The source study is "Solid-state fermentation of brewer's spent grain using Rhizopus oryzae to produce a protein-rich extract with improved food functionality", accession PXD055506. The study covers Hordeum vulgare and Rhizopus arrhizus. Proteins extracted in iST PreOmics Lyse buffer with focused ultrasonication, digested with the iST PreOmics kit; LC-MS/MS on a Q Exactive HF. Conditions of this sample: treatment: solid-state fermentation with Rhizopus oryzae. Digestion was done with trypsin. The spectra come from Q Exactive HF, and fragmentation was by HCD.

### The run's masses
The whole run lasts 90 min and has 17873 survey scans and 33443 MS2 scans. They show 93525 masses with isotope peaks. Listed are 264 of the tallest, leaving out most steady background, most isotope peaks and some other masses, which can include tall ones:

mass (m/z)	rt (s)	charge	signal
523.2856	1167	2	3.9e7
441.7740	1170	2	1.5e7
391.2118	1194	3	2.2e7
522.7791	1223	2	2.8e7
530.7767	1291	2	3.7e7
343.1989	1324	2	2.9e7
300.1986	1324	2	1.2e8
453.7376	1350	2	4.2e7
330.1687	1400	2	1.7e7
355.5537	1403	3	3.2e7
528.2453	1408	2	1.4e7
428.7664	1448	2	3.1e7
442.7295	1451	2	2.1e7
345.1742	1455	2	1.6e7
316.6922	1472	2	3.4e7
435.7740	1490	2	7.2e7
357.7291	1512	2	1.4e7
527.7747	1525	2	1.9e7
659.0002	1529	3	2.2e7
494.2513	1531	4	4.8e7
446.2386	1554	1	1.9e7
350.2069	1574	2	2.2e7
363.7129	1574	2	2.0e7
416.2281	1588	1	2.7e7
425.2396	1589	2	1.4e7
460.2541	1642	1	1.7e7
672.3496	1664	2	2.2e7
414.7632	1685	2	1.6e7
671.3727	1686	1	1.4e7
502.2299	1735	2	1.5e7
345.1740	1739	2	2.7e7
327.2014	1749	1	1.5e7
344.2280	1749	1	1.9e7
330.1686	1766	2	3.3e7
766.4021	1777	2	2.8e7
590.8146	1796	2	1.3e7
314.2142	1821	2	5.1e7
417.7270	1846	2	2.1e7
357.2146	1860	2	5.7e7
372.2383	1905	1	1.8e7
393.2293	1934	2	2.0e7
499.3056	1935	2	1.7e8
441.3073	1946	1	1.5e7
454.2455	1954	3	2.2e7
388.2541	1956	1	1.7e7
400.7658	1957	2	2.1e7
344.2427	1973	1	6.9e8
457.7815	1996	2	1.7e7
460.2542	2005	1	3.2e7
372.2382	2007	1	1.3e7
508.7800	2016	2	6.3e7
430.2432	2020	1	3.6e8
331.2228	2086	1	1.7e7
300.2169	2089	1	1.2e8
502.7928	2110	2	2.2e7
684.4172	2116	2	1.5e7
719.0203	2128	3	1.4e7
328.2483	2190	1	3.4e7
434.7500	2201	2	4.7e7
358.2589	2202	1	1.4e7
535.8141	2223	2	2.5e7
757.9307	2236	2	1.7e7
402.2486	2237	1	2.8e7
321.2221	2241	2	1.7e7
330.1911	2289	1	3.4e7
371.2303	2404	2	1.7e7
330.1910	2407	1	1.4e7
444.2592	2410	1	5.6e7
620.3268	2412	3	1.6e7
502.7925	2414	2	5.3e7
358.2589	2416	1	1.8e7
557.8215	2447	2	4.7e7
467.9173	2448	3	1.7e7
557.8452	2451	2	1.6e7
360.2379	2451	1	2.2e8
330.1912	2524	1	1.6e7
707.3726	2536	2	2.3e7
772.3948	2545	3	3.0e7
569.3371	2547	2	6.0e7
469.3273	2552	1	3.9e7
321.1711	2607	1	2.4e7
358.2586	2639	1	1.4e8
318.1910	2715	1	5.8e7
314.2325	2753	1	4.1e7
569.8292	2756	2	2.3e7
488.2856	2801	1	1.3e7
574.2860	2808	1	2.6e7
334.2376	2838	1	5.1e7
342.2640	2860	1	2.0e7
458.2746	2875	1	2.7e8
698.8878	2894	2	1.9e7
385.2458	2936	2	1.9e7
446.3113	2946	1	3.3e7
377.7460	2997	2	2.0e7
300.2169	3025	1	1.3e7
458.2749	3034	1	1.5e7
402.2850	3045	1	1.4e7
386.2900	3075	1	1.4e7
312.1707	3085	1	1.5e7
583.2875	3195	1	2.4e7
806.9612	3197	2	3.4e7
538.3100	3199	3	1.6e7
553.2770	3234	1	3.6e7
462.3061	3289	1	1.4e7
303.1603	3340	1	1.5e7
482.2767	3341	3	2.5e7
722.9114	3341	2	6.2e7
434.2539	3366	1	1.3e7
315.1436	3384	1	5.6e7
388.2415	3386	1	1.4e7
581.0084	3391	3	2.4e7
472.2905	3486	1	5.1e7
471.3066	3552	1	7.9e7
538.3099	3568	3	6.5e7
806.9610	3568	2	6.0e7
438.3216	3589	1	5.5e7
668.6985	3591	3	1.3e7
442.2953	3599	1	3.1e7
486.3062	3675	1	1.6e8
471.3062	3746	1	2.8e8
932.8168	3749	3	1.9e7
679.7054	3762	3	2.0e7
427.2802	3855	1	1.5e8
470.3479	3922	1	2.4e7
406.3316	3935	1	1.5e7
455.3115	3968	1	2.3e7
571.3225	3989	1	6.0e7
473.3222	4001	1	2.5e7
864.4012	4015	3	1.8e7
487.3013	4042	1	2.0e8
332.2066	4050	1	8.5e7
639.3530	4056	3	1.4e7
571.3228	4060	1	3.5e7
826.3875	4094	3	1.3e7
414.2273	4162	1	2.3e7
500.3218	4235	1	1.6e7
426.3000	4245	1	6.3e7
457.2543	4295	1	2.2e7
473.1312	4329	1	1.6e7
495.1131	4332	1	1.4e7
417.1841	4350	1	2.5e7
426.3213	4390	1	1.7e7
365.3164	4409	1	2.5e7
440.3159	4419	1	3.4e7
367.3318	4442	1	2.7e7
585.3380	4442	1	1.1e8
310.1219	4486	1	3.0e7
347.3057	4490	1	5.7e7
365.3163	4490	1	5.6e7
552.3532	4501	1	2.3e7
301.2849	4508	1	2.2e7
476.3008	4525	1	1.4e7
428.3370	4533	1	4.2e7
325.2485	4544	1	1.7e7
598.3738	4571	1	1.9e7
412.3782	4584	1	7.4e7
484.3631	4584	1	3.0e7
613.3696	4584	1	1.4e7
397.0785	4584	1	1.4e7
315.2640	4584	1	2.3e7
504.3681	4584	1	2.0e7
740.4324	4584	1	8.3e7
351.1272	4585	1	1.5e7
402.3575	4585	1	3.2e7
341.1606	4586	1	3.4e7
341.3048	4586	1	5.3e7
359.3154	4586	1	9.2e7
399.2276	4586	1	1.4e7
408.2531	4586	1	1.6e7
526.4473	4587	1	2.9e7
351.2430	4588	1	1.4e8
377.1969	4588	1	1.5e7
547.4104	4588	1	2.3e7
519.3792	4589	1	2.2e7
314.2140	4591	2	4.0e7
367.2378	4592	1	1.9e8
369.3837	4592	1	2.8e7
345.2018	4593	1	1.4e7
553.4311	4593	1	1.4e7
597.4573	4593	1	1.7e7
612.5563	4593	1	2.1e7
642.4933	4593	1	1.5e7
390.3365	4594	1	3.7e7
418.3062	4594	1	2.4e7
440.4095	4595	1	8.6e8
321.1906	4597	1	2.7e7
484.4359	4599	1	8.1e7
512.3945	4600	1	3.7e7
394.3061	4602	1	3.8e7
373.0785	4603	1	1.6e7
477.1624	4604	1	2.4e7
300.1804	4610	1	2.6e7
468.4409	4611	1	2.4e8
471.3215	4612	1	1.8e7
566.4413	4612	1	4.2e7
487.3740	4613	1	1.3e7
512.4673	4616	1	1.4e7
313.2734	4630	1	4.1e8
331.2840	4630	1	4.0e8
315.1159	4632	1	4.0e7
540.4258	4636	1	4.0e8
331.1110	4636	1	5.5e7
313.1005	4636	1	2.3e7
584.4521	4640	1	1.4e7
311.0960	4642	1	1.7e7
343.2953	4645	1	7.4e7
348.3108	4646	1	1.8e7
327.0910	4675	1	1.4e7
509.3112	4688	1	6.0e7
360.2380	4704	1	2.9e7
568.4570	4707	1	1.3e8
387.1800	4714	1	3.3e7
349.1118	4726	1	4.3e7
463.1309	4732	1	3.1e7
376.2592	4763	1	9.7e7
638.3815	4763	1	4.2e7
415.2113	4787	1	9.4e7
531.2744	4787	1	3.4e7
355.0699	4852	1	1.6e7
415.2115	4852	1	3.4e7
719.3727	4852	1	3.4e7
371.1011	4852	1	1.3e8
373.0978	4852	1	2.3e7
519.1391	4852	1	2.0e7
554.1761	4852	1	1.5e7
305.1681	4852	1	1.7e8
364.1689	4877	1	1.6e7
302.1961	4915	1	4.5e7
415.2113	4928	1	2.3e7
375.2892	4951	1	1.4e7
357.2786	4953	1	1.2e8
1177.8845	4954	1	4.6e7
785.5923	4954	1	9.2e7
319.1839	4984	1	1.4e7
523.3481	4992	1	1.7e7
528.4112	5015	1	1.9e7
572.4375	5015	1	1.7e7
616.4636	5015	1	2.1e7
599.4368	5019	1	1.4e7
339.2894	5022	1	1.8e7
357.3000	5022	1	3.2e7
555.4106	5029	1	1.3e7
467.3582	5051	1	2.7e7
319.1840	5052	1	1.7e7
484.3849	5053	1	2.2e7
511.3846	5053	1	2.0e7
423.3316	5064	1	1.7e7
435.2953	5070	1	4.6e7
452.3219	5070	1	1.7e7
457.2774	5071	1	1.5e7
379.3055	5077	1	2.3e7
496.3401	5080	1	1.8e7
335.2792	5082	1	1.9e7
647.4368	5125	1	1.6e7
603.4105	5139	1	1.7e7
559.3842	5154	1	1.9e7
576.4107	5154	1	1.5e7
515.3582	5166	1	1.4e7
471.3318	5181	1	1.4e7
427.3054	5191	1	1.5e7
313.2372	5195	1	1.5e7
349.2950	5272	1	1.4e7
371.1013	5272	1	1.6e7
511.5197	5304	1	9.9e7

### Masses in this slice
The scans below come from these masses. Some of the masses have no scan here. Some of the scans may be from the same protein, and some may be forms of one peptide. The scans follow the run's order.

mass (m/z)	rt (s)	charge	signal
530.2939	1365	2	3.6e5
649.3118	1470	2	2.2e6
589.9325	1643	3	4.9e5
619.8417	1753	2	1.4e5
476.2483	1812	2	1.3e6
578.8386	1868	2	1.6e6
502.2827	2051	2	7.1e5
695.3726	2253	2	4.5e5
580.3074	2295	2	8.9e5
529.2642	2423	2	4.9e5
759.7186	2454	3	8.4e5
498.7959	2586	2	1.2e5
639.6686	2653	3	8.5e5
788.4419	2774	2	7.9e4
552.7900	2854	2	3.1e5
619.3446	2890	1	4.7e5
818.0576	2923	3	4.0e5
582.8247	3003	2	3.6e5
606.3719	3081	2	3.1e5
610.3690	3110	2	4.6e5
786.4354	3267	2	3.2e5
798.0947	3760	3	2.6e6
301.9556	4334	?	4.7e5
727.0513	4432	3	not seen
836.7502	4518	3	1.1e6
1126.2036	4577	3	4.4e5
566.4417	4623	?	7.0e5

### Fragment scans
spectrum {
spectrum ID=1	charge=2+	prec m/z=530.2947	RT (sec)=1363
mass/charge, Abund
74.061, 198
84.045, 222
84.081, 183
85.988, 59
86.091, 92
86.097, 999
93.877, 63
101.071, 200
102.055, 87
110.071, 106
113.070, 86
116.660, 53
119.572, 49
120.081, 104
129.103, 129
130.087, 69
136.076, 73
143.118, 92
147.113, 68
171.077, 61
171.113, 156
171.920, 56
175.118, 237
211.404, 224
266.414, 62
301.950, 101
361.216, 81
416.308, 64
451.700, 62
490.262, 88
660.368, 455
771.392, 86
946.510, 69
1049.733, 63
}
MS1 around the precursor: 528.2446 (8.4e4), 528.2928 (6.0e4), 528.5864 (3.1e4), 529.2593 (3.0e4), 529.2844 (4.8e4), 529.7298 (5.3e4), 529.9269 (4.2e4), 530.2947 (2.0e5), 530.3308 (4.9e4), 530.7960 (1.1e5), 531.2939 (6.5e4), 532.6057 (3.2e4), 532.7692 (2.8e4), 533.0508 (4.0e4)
Explained peaks: 86.097 [imm. L/I], 660.368 [y6], 175.118 [y1], 84.045 [imm. E-H2O], 101.071 [imm. Q], 74.061 [imm. T], 171.113 [b2], 143.118 [a2], 490.262 [y4], 102.055 [imm. E], 771.392 [y7-NH3], 361.216 [y3], 946.510 [y9]
ID: LGTQGLEVSR
Confidence in the match: 90%
Competing matches: none

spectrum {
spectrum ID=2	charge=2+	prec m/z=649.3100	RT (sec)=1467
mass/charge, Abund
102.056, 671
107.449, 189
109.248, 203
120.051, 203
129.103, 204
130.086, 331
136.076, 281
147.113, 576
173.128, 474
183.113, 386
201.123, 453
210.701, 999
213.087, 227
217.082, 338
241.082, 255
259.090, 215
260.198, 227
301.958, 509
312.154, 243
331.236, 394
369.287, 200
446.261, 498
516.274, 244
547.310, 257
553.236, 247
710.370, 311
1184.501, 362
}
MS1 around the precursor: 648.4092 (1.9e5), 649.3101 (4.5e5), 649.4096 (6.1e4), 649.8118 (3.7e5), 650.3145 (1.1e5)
Explained peaks: 102.056 [imm. E], 147.113 [y1], 446.261 [y4], 173.128 [a2], 201.123 [b2], 331.236 [y3], 183.113 [b2-H2O], 217.082 [int. SE], 130.086 [y1-NH3], 710.370 [y6], 136.076 [imm. Y], 547.310 [y5], 312.154 [b3-H2O], 260.198 [y2], 129.103 [y1-H2O]
ID: ISEEEYTN[Deamidated]AIK
Confidence in the match: 99%
Competing matches: none

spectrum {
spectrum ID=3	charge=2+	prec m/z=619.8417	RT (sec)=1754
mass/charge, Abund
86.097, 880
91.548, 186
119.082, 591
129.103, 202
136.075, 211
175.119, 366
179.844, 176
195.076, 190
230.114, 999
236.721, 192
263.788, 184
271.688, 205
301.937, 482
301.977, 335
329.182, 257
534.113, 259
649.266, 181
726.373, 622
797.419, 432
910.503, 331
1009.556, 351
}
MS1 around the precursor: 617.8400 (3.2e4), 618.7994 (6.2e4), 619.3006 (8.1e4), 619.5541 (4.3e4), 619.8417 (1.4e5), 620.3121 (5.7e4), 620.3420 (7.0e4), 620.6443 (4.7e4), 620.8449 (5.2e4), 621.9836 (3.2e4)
Explained peaks: 230.114 [b2], 86.097 [imm. L/I], 726.373 [y6], 797.419 [y7], 175.119 [y1], 1009.556 [y9], 910.503 [y8], 329.182 [b3]
ID: TQVLAPLPEDR
Confidence in the match: 99%
Competing matches: none

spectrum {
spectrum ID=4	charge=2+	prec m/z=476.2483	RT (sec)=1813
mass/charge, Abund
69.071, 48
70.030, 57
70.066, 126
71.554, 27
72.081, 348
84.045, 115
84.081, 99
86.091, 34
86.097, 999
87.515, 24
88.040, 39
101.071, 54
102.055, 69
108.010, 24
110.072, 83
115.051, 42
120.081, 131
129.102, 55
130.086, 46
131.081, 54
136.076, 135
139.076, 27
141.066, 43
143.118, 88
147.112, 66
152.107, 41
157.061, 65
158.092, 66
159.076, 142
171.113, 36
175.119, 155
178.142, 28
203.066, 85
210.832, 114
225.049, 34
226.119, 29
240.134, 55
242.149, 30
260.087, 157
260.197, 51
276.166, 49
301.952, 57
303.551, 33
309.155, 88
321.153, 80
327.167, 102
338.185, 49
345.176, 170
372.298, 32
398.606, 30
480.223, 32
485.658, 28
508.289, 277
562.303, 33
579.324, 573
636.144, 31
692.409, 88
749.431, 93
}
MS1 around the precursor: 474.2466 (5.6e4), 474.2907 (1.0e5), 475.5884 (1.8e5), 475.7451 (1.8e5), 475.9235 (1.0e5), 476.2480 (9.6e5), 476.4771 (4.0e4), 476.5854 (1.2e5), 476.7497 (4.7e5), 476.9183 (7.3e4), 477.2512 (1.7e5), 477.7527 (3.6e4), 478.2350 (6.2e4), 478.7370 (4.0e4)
Explained peaks: 86.097 [imm. L/I], 579.324 [y5], 508.289 [y4], 260.087 [b3], 175.119 [y1], 136.076 [imm. Y], 749.431 [y7], 143.118 [int. GI-CO], 692.409 [y6], 203.066 [b2], 321.153 [y2-NH3], 158.092 [y1-NH3], 338.185 [y2], 88.040 [imm. D], 171.113 [int. GI], 562.303 [y5-NH3], 242.149 [int. GIA]
ID: SDGIAGLYR
Confidence in the match: 99%
Competing matches: none

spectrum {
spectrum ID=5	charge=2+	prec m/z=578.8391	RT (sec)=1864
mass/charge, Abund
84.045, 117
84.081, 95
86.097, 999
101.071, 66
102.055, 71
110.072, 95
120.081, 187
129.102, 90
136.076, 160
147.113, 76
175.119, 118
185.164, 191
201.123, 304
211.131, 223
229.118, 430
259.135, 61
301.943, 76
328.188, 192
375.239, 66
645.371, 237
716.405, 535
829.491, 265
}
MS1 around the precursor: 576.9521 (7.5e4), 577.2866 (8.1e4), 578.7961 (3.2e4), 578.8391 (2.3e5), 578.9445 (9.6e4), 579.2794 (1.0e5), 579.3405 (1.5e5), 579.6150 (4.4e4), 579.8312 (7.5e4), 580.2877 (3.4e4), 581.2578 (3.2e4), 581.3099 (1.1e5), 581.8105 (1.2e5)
Explained peaks: 86.097 [imm. L/I], 716.405 [y7], 229.118 [b2], 201.123 [a2], 829.491 [y8], 645.371 [y6], 328.188 [b3], 175.119 [y1], 375.239 [y3]
ID: LDVIAGNVVTR
Confidence in the match: 99%
Competing matches: none

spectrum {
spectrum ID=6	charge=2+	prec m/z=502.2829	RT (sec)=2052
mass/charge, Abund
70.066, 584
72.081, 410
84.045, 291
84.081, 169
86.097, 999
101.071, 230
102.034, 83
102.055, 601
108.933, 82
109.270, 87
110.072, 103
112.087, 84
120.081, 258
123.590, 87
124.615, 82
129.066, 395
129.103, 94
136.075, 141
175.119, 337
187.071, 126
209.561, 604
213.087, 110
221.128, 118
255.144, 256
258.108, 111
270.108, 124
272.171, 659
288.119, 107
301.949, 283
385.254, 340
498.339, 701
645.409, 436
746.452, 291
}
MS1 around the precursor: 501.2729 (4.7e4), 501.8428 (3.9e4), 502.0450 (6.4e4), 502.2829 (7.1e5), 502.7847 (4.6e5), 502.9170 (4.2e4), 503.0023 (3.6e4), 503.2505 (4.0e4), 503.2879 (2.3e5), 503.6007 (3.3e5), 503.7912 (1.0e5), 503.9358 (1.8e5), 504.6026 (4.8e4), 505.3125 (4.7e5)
Explained peaks: 86.097 [imm. L/I], 498.339 [y4], 272.171 [y2], 102.055 [imm. E], 70.066 [imm. P], 645.409 [y5], 129.066 [b2], 385.254 [y3], 175.119 [y1], 84.045 [imm. E-H2O], 746.452 [y6], 120.081 [imm. F], 255.144 [y2-NH3], 101.071 [a2], 187.071 [int. GE], 270.108 [int. GET-H2O], 258.108 [b3], 288.119 [int. GET], 112.087 [imm. R-NH3]
ID: AGETFLIPR
Confidence in the match: 99%
Competing matches: none

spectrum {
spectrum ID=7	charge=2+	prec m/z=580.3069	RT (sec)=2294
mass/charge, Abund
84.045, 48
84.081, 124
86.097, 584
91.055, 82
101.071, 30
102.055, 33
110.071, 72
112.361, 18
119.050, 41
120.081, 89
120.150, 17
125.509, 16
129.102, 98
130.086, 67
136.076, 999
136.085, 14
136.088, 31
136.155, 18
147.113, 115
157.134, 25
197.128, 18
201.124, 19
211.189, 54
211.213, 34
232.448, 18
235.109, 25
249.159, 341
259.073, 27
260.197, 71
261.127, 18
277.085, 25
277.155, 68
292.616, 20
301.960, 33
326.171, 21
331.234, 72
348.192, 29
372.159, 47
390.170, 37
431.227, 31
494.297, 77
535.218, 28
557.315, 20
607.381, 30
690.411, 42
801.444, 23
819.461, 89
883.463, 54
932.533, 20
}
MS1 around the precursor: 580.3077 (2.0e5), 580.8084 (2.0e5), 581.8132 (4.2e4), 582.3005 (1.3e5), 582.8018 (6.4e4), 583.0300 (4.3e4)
Explained peaks: 136.076 [imm. Y], 86.097 [imm. L/I], 249.159 [a2], 84.081 [imm. K-NH3], 147.113 [y1], 129.102 [y1-H2O], 819.461 [y7-CH4SO], 494.297 [y4], 331.234 [y3], 260.197 [y2], 277.155 [b2], 130.086 [y1-NH3], 883.463 [y7], 84.045 [imm. E-H2O], 372.159 [int. LEM[Oxidation]-H2O], 390.170 [int. LEM[Oxidation]], 102.055 [imm. E], 607.381 [y5], 348.192 [int. LYA], 535.218 [b4-H2O], 259.073 [int. EM[Oxidation]-H2O], 277.085 [int. EM[Oxidation]], 235.109 [int. YA], 261.127 [int. M[Oxidation]L]
ID: YLEM[Oxidation]LYALK
Confidence in the match: 99%
Competing matches: none

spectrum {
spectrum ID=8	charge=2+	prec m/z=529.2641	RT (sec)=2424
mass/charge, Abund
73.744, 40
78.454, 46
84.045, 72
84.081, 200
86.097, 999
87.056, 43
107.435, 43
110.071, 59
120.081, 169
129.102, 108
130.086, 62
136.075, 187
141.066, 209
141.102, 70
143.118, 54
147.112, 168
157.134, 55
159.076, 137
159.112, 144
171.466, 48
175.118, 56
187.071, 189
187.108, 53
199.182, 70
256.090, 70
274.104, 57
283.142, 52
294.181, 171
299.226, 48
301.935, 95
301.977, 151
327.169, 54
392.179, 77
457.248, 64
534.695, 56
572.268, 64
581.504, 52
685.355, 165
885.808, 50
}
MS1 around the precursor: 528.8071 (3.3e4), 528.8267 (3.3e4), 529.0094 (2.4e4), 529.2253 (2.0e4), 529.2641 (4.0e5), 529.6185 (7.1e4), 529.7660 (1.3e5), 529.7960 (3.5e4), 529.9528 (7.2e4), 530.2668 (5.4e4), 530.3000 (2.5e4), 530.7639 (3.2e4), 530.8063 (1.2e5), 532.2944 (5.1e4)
Explained peaks: 86.097 [imm. L/I], 84.081 [imm. K-NH3], 187.071 [b2], 136.075 [imm. Y], 294.181 [y2], 120.081 [imm. F], 147.112 [y1], 685.355 [y5], 159.112 [int. SV-CO], 159.076 [a2], 129.102 [y1-H2O], 392.179 [int. IDY], 256.090 [b3-H2O], 572.268 [y4], 457.248 [y3], 130.086 [y1-NH3], 274.104 [b3], 187.108 [int. SV]
ID: ADSVIDYFK
Confidence in the match: 99%
Competing matches: none

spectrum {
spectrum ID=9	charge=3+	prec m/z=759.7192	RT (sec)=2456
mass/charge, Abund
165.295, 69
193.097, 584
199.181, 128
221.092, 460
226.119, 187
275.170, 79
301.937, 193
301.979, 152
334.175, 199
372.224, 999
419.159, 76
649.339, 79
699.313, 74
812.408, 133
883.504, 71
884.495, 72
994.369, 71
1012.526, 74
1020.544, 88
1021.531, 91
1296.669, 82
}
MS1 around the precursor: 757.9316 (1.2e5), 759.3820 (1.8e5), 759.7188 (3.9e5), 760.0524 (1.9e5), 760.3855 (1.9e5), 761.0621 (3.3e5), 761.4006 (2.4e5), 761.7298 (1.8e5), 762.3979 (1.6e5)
Explained peaks: 372.224 [y4], 193.097 [a2], 221.092 [b2], 334.175 [b3], 226.119 [int. PGA], 275.170 [y3], 419.159 [int. M[Oxidation]DGV], 883.504 [y9]
ID: GYIIDM[Oxidation]DGVIYHGNNLLPGAK as its M+1 isotope
Confidence in the match: 90%
Competing matches: none

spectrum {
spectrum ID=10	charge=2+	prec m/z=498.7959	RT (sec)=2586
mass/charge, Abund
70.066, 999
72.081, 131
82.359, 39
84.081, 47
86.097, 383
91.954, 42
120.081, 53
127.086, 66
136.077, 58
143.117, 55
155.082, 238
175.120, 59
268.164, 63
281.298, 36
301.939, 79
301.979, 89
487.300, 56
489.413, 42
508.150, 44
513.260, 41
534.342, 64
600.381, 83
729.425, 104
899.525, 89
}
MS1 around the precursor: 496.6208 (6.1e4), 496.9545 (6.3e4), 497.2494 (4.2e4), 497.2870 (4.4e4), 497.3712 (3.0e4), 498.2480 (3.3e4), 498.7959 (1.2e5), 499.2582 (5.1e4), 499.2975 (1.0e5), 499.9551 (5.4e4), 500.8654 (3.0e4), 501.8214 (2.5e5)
Explained peaks: 70.066 [imm. P], 86.097 [imm. L/I], 155.082 [b2], 72.081 [imm. V], 729.425 [y6], 899.525 [y8], 600.381 [y5], 127.086 [a2], 268.164 [b3], 175.120 [y1], 487.300 [y4]
ID: PGLELVNVR
Confidence in the match: 99%
Competing matches: none

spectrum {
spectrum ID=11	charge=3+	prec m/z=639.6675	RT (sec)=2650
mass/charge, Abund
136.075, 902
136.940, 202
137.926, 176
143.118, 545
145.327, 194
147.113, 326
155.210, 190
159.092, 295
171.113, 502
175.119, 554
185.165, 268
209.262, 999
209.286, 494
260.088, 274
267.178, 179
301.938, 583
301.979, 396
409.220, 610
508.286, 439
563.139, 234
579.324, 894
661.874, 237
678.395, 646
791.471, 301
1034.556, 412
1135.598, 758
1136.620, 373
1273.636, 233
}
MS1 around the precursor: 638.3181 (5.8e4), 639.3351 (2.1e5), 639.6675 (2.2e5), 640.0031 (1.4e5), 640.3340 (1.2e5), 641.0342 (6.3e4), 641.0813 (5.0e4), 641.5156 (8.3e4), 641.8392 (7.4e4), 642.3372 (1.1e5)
Explained peaks: 579.324 [y5], 1135.598 [y10], 678.395 [y6], 409.220 [y3], 175.119 [y1], 143.118 [a2], 171.113 [b2], 508.286 [y4], 1034.556 [y9], 791.471 [y7], 260.088 [int. GDS]
ID: IGDSLSAHTNELVAVFSR as its M+1 isotope
Confidence in the match: 99%
Competing matches: none

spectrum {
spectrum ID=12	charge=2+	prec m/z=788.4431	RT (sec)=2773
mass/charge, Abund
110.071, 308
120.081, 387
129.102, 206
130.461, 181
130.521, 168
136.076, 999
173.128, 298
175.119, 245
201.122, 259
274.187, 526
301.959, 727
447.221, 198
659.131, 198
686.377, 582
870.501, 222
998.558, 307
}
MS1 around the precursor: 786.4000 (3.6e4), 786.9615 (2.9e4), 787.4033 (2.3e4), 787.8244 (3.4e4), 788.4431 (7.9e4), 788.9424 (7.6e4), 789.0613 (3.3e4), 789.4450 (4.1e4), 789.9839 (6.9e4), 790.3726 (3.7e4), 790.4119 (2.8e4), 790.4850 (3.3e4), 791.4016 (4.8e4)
Explained peaks: 136.076 [imm. Y], 686.377 [y6], 274.187 [y2], 998.558 [y9], 173.128 [a2], 201.122 [b2], 175.119 [y1], 870.501 [y8], 447.221 [b4-H2O]
ID: SLYTIQALPLSDVR
Confidence in the match: 90%
Competing matches: none

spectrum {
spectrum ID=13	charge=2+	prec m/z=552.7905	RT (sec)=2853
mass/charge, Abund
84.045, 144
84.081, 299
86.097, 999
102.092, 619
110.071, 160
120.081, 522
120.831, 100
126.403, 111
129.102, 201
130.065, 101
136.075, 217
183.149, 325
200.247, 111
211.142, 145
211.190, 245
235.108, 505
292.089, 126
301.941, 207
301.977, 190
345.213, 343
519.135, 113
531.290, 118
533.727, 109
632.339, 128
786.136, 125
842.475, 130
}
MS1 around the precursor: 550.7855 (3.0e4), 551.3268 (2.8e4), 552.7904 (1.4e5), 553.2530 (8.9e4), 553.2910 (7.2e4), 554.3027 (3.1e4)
Explained peaks: 86.097 [imm. L/I], 120.081 [imm. F], 235.108 [a2], 345.213 [y3], 84.081 [imm. K-NH3], 129.102 [y1-H2O], 842.475 [y7], 632.339 [y5], 531.290 [y4]
ID: DFPLTWPTK
Confidence in the match: 99%
Competing matches: none

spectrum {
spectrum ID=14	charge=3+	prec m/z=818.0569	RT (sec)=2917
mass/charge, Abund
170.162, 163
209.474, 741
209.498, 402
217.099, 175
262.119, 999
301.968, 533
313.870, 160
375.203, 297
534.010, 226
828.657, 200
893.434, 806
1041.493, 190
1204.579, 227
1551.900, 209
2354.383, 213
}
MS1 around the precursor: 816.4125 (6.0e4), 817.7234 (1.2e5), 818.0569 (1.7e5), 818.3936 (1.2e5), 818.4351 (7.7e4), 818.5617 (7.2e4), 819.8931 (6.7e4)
Explained peaks: 262.119 [b2], 893.434 [y7], 375.203 [b3]
ID: FNIVSPGADM[Oxidation]SIYFPYTEQQK as its M+1 isotope
Confidence in the match: 55%
Competing matches: something unlisted [45%]

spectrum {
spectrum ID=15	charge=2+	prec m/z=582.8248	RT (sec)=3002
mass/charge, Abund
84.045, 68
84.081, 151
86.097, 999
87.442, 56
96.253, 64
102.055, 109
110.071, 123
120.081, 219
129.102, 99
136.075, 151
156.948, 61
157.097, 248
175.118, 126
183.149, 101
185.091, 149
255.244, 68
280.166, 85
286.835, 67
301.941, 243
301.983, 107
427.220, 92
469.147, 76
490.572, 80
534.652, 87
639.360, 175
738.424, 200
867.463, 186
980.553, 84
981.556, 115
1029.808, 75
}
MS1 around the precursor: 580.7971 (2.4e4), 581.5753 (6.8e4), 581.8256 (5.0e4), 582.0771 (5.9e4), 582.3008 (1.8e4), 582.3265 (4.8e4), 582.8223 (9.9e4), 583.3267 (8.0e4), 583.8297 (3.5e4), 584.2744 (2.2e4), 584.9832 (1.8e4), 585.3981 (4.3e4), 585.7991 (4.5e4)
Explained peaks: 86.097 [imm. L/I], 157.097 [a2], 120.081 [imm. F], 738.424 [y6], 867.463 [y7], 639.360 [y5], 185.091 [b2], 175.118 [y1], 102.055 [imm. E], 427.220 [b4], 280.166 [b3-H2O], 980.553 [y8], 84.045 [imm. E-H2O]
ID: SPLEVFVAFR
Confidence in the match: 99%
Competing matches: none

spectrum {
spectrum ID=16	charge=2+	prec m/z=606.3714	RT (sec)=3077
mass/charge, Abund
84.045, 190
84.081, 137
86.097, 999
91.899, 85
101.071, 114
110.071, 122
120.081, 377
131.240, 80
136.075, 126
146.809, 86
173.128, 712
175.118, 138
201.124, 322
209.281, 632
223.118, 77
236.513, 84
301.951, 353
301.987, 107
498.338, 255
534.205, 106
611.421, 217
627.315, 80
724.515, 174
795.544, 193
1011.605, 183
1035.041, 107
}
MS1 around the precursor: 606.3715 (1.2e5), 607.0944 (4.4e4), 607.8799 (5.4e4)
Explained peaks: 86.097 [imm. L/I], 173.128 [a2], 201.124 [b2], 498.338 [y4], 611.421 [y5], 795.544 [y7], 1011.605 [y9], 724.515 [y6], 175.118 [y1]
ID: TVTDALLPLLR
Confidence in the match: 99%
Competing matches: none

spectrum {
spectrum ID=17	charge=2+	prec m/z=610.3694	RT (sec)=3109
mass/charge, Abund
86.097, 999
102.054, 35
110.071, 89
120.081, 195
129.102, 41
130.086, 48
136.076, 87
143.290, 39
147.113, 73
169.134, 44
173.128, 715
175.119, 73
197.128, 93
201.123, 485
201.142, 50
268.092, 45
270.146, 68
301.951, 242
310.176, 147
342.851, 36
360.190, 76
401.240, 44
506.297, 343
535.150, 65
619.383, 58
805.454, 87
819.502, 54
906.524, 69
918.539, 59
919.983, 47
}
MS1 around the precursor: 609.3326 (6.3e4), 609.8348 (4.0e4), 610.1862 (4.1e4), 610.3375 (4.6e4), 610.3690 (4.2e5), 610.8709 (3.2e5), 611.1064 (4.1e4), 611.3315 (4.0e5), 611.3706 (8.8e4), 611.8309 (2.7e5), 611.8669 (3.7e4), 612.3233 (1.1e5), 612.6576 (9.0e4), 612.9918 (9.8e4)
Explained peaks: 86.097 [imm. L/I], 173.128 [a2], 201.123 [b2], 506.297 [y4], 310.176 [y2], 197.128 [int. PV], 136.076 [imm. Y], 360.190 [int. PVY], 147.113 [y1], 906.524 [y8], 619.383 [y5], 819.502 [y7], 130.086 [y1-NH3], 169.134 [int. PV-CO], 401.240 [b4], 129.102 [y1-H2O]
ID: SLLSSILPVYK
Confidence in the match: 99%
Competing matches: none

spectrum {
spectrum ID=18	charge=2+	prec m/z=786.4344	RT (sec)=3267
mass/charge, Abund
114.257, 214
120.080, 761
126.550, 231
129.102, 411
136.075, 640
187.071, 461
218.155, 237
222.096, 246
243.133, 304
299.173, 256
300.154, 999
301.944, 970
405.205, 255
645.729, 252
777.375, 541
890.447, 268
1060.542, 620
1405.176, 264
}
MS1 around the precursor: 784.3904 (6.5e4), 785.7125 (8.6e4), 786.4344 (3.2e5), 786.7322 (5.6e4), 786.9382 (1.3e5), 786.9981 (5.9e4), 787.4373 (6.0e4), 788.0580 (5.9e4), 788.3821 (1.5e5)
Explained peaks: 300.154 [b3], 1060.542 [y11], 777.375 [y8], 187.071 [b2], 129.102 [y1-H2O], 890.447 [y9], 405.205 [y4]
ID: GELLVGILGSLDSGNK
Confidence in the match: 90%
Competing matches: none

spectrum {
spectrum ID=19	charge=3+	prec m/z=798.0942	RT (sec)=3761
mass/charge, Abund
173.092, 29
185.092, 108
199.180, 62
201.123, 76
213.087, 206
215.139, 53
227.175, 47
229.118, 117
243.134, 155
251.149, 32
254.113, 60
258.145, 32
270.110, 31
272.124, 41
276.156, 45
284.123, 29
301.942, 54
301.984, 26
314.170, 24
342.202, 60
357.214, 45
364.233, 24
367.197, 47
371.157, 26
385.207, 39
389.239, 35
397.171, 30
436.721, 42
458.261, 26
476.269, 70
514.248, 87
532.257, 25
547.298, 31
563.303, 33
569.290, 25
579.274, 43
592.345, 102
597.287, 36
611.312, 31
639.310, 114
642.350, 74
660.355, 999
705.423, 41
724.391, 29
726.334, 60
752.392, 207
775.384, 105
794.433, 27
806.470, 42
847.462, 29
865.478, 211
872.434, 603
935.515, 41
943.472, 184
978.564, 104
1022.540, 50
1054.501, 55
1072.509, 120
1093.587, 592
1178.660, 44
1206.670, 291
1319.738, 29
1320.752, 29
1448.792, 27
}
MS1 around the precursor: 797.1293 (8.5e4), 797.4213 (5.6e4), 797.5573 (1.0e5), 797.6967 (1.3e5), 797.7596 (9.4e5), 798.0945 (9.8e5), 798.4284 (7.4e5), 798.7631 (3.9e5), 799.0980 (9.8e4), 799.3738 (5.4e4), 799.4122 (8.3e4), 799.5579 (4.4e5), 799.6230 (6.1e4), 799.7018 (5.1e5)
Explained peaks: 660.355 [y6], 872.434 [y8], 1093.587 [b10], 1206.670 [b11], 865.478 [b8], 752.392 [b7], 213.087 [int. PD], 943.472 [y9], 243.134 [int. LE], 1072.509 [y10], 229.118 [int. LD], 639.310 [b6], 185.092 [int. PS], 775.384 [y7], 978.564 [b9], 514.248 [int. PSSLE], 201.123 [int. SL], 642.350 [y6-H2O], 476.269 [y4], 199.180 [int. LL-CO], 342.202 [int. LLD], 254.113 [int. PSS-H2O], 1054.501 [y10-H2O], 215.139 [int. TI], 227.175 [int. LL], 276.156 [y2], 436.721 [y8²⁺], 272.124 [int. PSS], 385.207 [int. PSSL], 597.287 [int. PDPSSL], 389.239 [y3], 563.303 [y5], 251.149 [int. IH], 258.145 [y2-H2O], 611.312 [a6], 547.298 [b10²⁺], 270.110 [b3-H2O], 397.171 [int. PDPS], 847.462 [b8-H2O], 284.123 [int. APD], 1448.792 [b13], 371.157 [b4-H2O], 458.261 [y4-H2O], 364.233 [int. IHL], 314.170 [int. LEA]
ID: ASETIHLLLDLLEAPDPSSLEK as its M+1 isotope
Confidence in the match: 99%
Competing matches: none

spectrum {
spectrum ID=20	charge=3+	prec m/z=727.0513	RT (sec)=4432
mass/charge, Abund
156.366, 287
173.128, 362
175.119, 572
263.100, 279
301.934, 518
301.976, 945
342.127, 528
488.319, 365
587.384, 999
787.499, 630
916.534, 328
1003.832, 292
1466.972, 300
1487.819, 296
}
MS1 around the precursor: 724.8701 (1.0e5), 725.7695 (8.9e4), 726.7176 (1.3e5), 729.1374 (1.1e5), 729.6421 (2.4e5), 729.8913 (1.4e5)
Explained peaks: 587.384 [y5], 787.499 [y7], 175.119 [y1], 342.127 [int. PED], 488.319 [y4], 916.534 [y8], 263.100 [b2]
ID: FDTPFPEDLSLESLVSLLR as its M+1 isotope
Confidence in the match: 90%
Competing matches: none

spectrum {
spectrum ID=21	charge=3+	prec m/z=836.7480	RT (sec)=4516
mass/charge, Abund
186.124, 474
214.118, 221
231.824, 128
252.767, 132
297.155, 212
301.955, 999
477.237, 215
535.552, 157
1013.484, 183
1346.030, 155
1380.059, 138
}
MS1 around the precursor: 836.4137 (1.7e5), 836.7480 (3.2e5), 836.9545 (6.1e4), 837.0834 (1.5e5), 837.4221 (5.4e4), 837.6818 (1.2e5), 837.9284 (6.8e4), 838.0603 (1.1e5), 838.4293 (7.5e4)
Explained peaks: 186.124 [a2], 214.118 [b2], 477.237 [y4], 297.155 [b3-H2O], 1013.484 [y8]
ID: NVTVFTEVLQDTFLEFFDSQK as its M+1 isotope
Confidence in the match: 55%
Competing matches: something unlisted [45%]

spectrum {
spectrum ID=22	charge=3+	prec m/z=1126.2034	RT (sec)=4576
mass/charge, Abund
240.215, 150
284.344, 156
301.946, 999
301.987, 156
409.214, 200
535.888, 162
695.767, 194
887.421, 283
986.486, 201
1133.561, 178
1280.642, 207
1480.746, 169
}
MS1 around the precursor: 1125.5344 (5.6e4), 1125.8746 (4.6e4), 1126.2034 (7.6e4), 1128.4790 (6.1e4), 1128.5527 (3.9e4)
Explained peaks: 887.421 [y7], 1280.642 [y10], 986.486 [y8], 409.214 [y3], 1133.561 [y9], 1480.746 [y12]
ID: DGYWAWFAGNLASGGAAGAASLFFVYSLDYAR as its M+2 isotope
Confidence in the match: 55%
Competing matches: something unlisted [45%]

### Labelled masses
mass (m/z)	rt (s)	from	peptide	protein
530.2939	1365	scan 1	LGTQGLEVSR	Predicted protein (F2DTH9)
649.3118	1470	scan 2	ISEEEYTN[Deamidated]AIK	5-methyltetrahydropteroyltriglutamate--homocysteine S-methyltransferase (A0A8I6XN02)
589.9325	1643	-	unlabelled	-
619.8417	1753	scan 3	TQVLAPLPEDR	oligopeptidase A (A0A8I6Y9I1)
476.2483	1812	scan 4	SDGIAGLYR	ADP/ATP translocase (A0A9P7BXH6)
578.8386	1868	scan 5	LDVIAGNVVTR	IMP dehydrogenase/GMP reductase domain-containing protein (A0A9P6WUT6)
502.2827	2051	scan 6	AGETFLIPR	Oxalate oxidase 2 (P45851)
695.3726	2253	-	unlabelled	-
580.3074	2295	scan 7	YLEM[Oxidation]LYALK	Sucrose synthase (A0A8I6WSD4)
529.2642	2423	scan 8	ADSVIDYFK	Sucrose-phosphatase (A0A7D5DB82)
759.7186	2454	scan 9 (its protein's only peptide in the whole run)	GYIIDM[Oxidation]DGVIYHGNNLLPGAK as its M+1 isotope	4-nitrophenylphosphatase (A0A9P7C921) (rests on one peptide)
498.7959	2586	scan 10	PGLELVNVR	Large ribosomal subunit protein uL4 C-terminal domain-containing protein (A0A9P6X6R0)
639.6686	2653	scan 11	IGDSLSAHTNELVAVFSR as its M+1 isotope	Sucrose synthase (A0A8I6WSD4)
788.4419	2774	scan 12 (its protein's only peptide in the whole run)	SLYTIQALPLSDVR	TBC1 domain family member 15 (A0A8I6YLD4) (rests on one peptide)
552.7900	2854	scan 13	DFPLTWPTK	HINB-1
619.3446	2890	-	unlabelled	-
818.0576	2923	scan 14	FNIVSPGADM[Oxidation]SIYFPYTEQQK as its M+1 isotope (uncertain)	Sucrose synthase (A0A8I6WSD4), if the peptide is right
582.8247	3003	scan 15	SPLEVFVAFR	oligopeptidase A (A0A8I6Y9I1)
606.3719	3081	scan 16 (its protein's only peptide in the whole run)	TVTDALLPLLR	Uncharacterized protein (A0A8I6XA25) (rests on one peptide)
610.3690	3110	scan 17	SLLSSILPVYK	5-methyltetrahydropteroyltriglutamate--homocysteine S-methyltransferase (A0A8I6XN02)
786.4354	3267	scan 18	GELLVGILGSLDSGNK	Oxalate oxidase 2 (P45851)
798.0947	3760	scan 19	ASETIHLLLDLLEAPDPSSLEK as its M+1 isotope	Sucrose synthase (A0A8I6WSD4)
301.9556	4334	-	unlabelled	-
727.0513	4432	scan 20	FDTPFPEDLSLESLVSLLR as its M+1 isotope	Amidohydrolase-related domain-containing protein (A0A9P6YJC0)
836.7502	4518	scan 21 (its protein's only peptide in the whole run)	NVTVFTEVLQDTFLEFFDSQK as its M+1 isotope (uncertain)	Acetyl-CoA hydrolase (A0A9P7C7S5), if the peptide is right (rests on one peptide)
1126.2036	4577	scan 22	DGYWAWFAGNLASGGAAGAASLFFVYSLDYAR as its M+2 isotope (uncertain)	ADP/ATP translocase (A0A9P7BXH6), if the peptide is right
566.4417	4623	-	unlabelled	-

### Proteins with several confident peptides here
- Scans 2 and 17: 2 peptides of 5-methyltetrahydropteroyltriglutamate--homocysteine S-methyltransferase (LOC123397666, A0A8I6XN02, Hordeum vulgare). These scans cover residues 179-189 and 458-468 of its 765 residues.
- Scans 3 and 15: 2 peptides of oligopeptidase A (LOC123401137, A0A8I6Y9I1, Hordeum vulgare). These scans cover residues 687-697 and 761-770 of its 790 residues.
- Scans 6 and 18: 2 peptides of Oxalate oxidase 2 (P45851, Hordeum vulgare). These scans cover residues 125-140 and 148-156 of its 224 residues.
- Scans 7, 11 and 19: 3 peptides of Sucrose synthase (LOC123425299, A0A8I6WSD4, Hordeum vulgare). These scans cover residues 20-37, 252-273 and 789-797 of its 816 residues. Scan 14 may belong here too.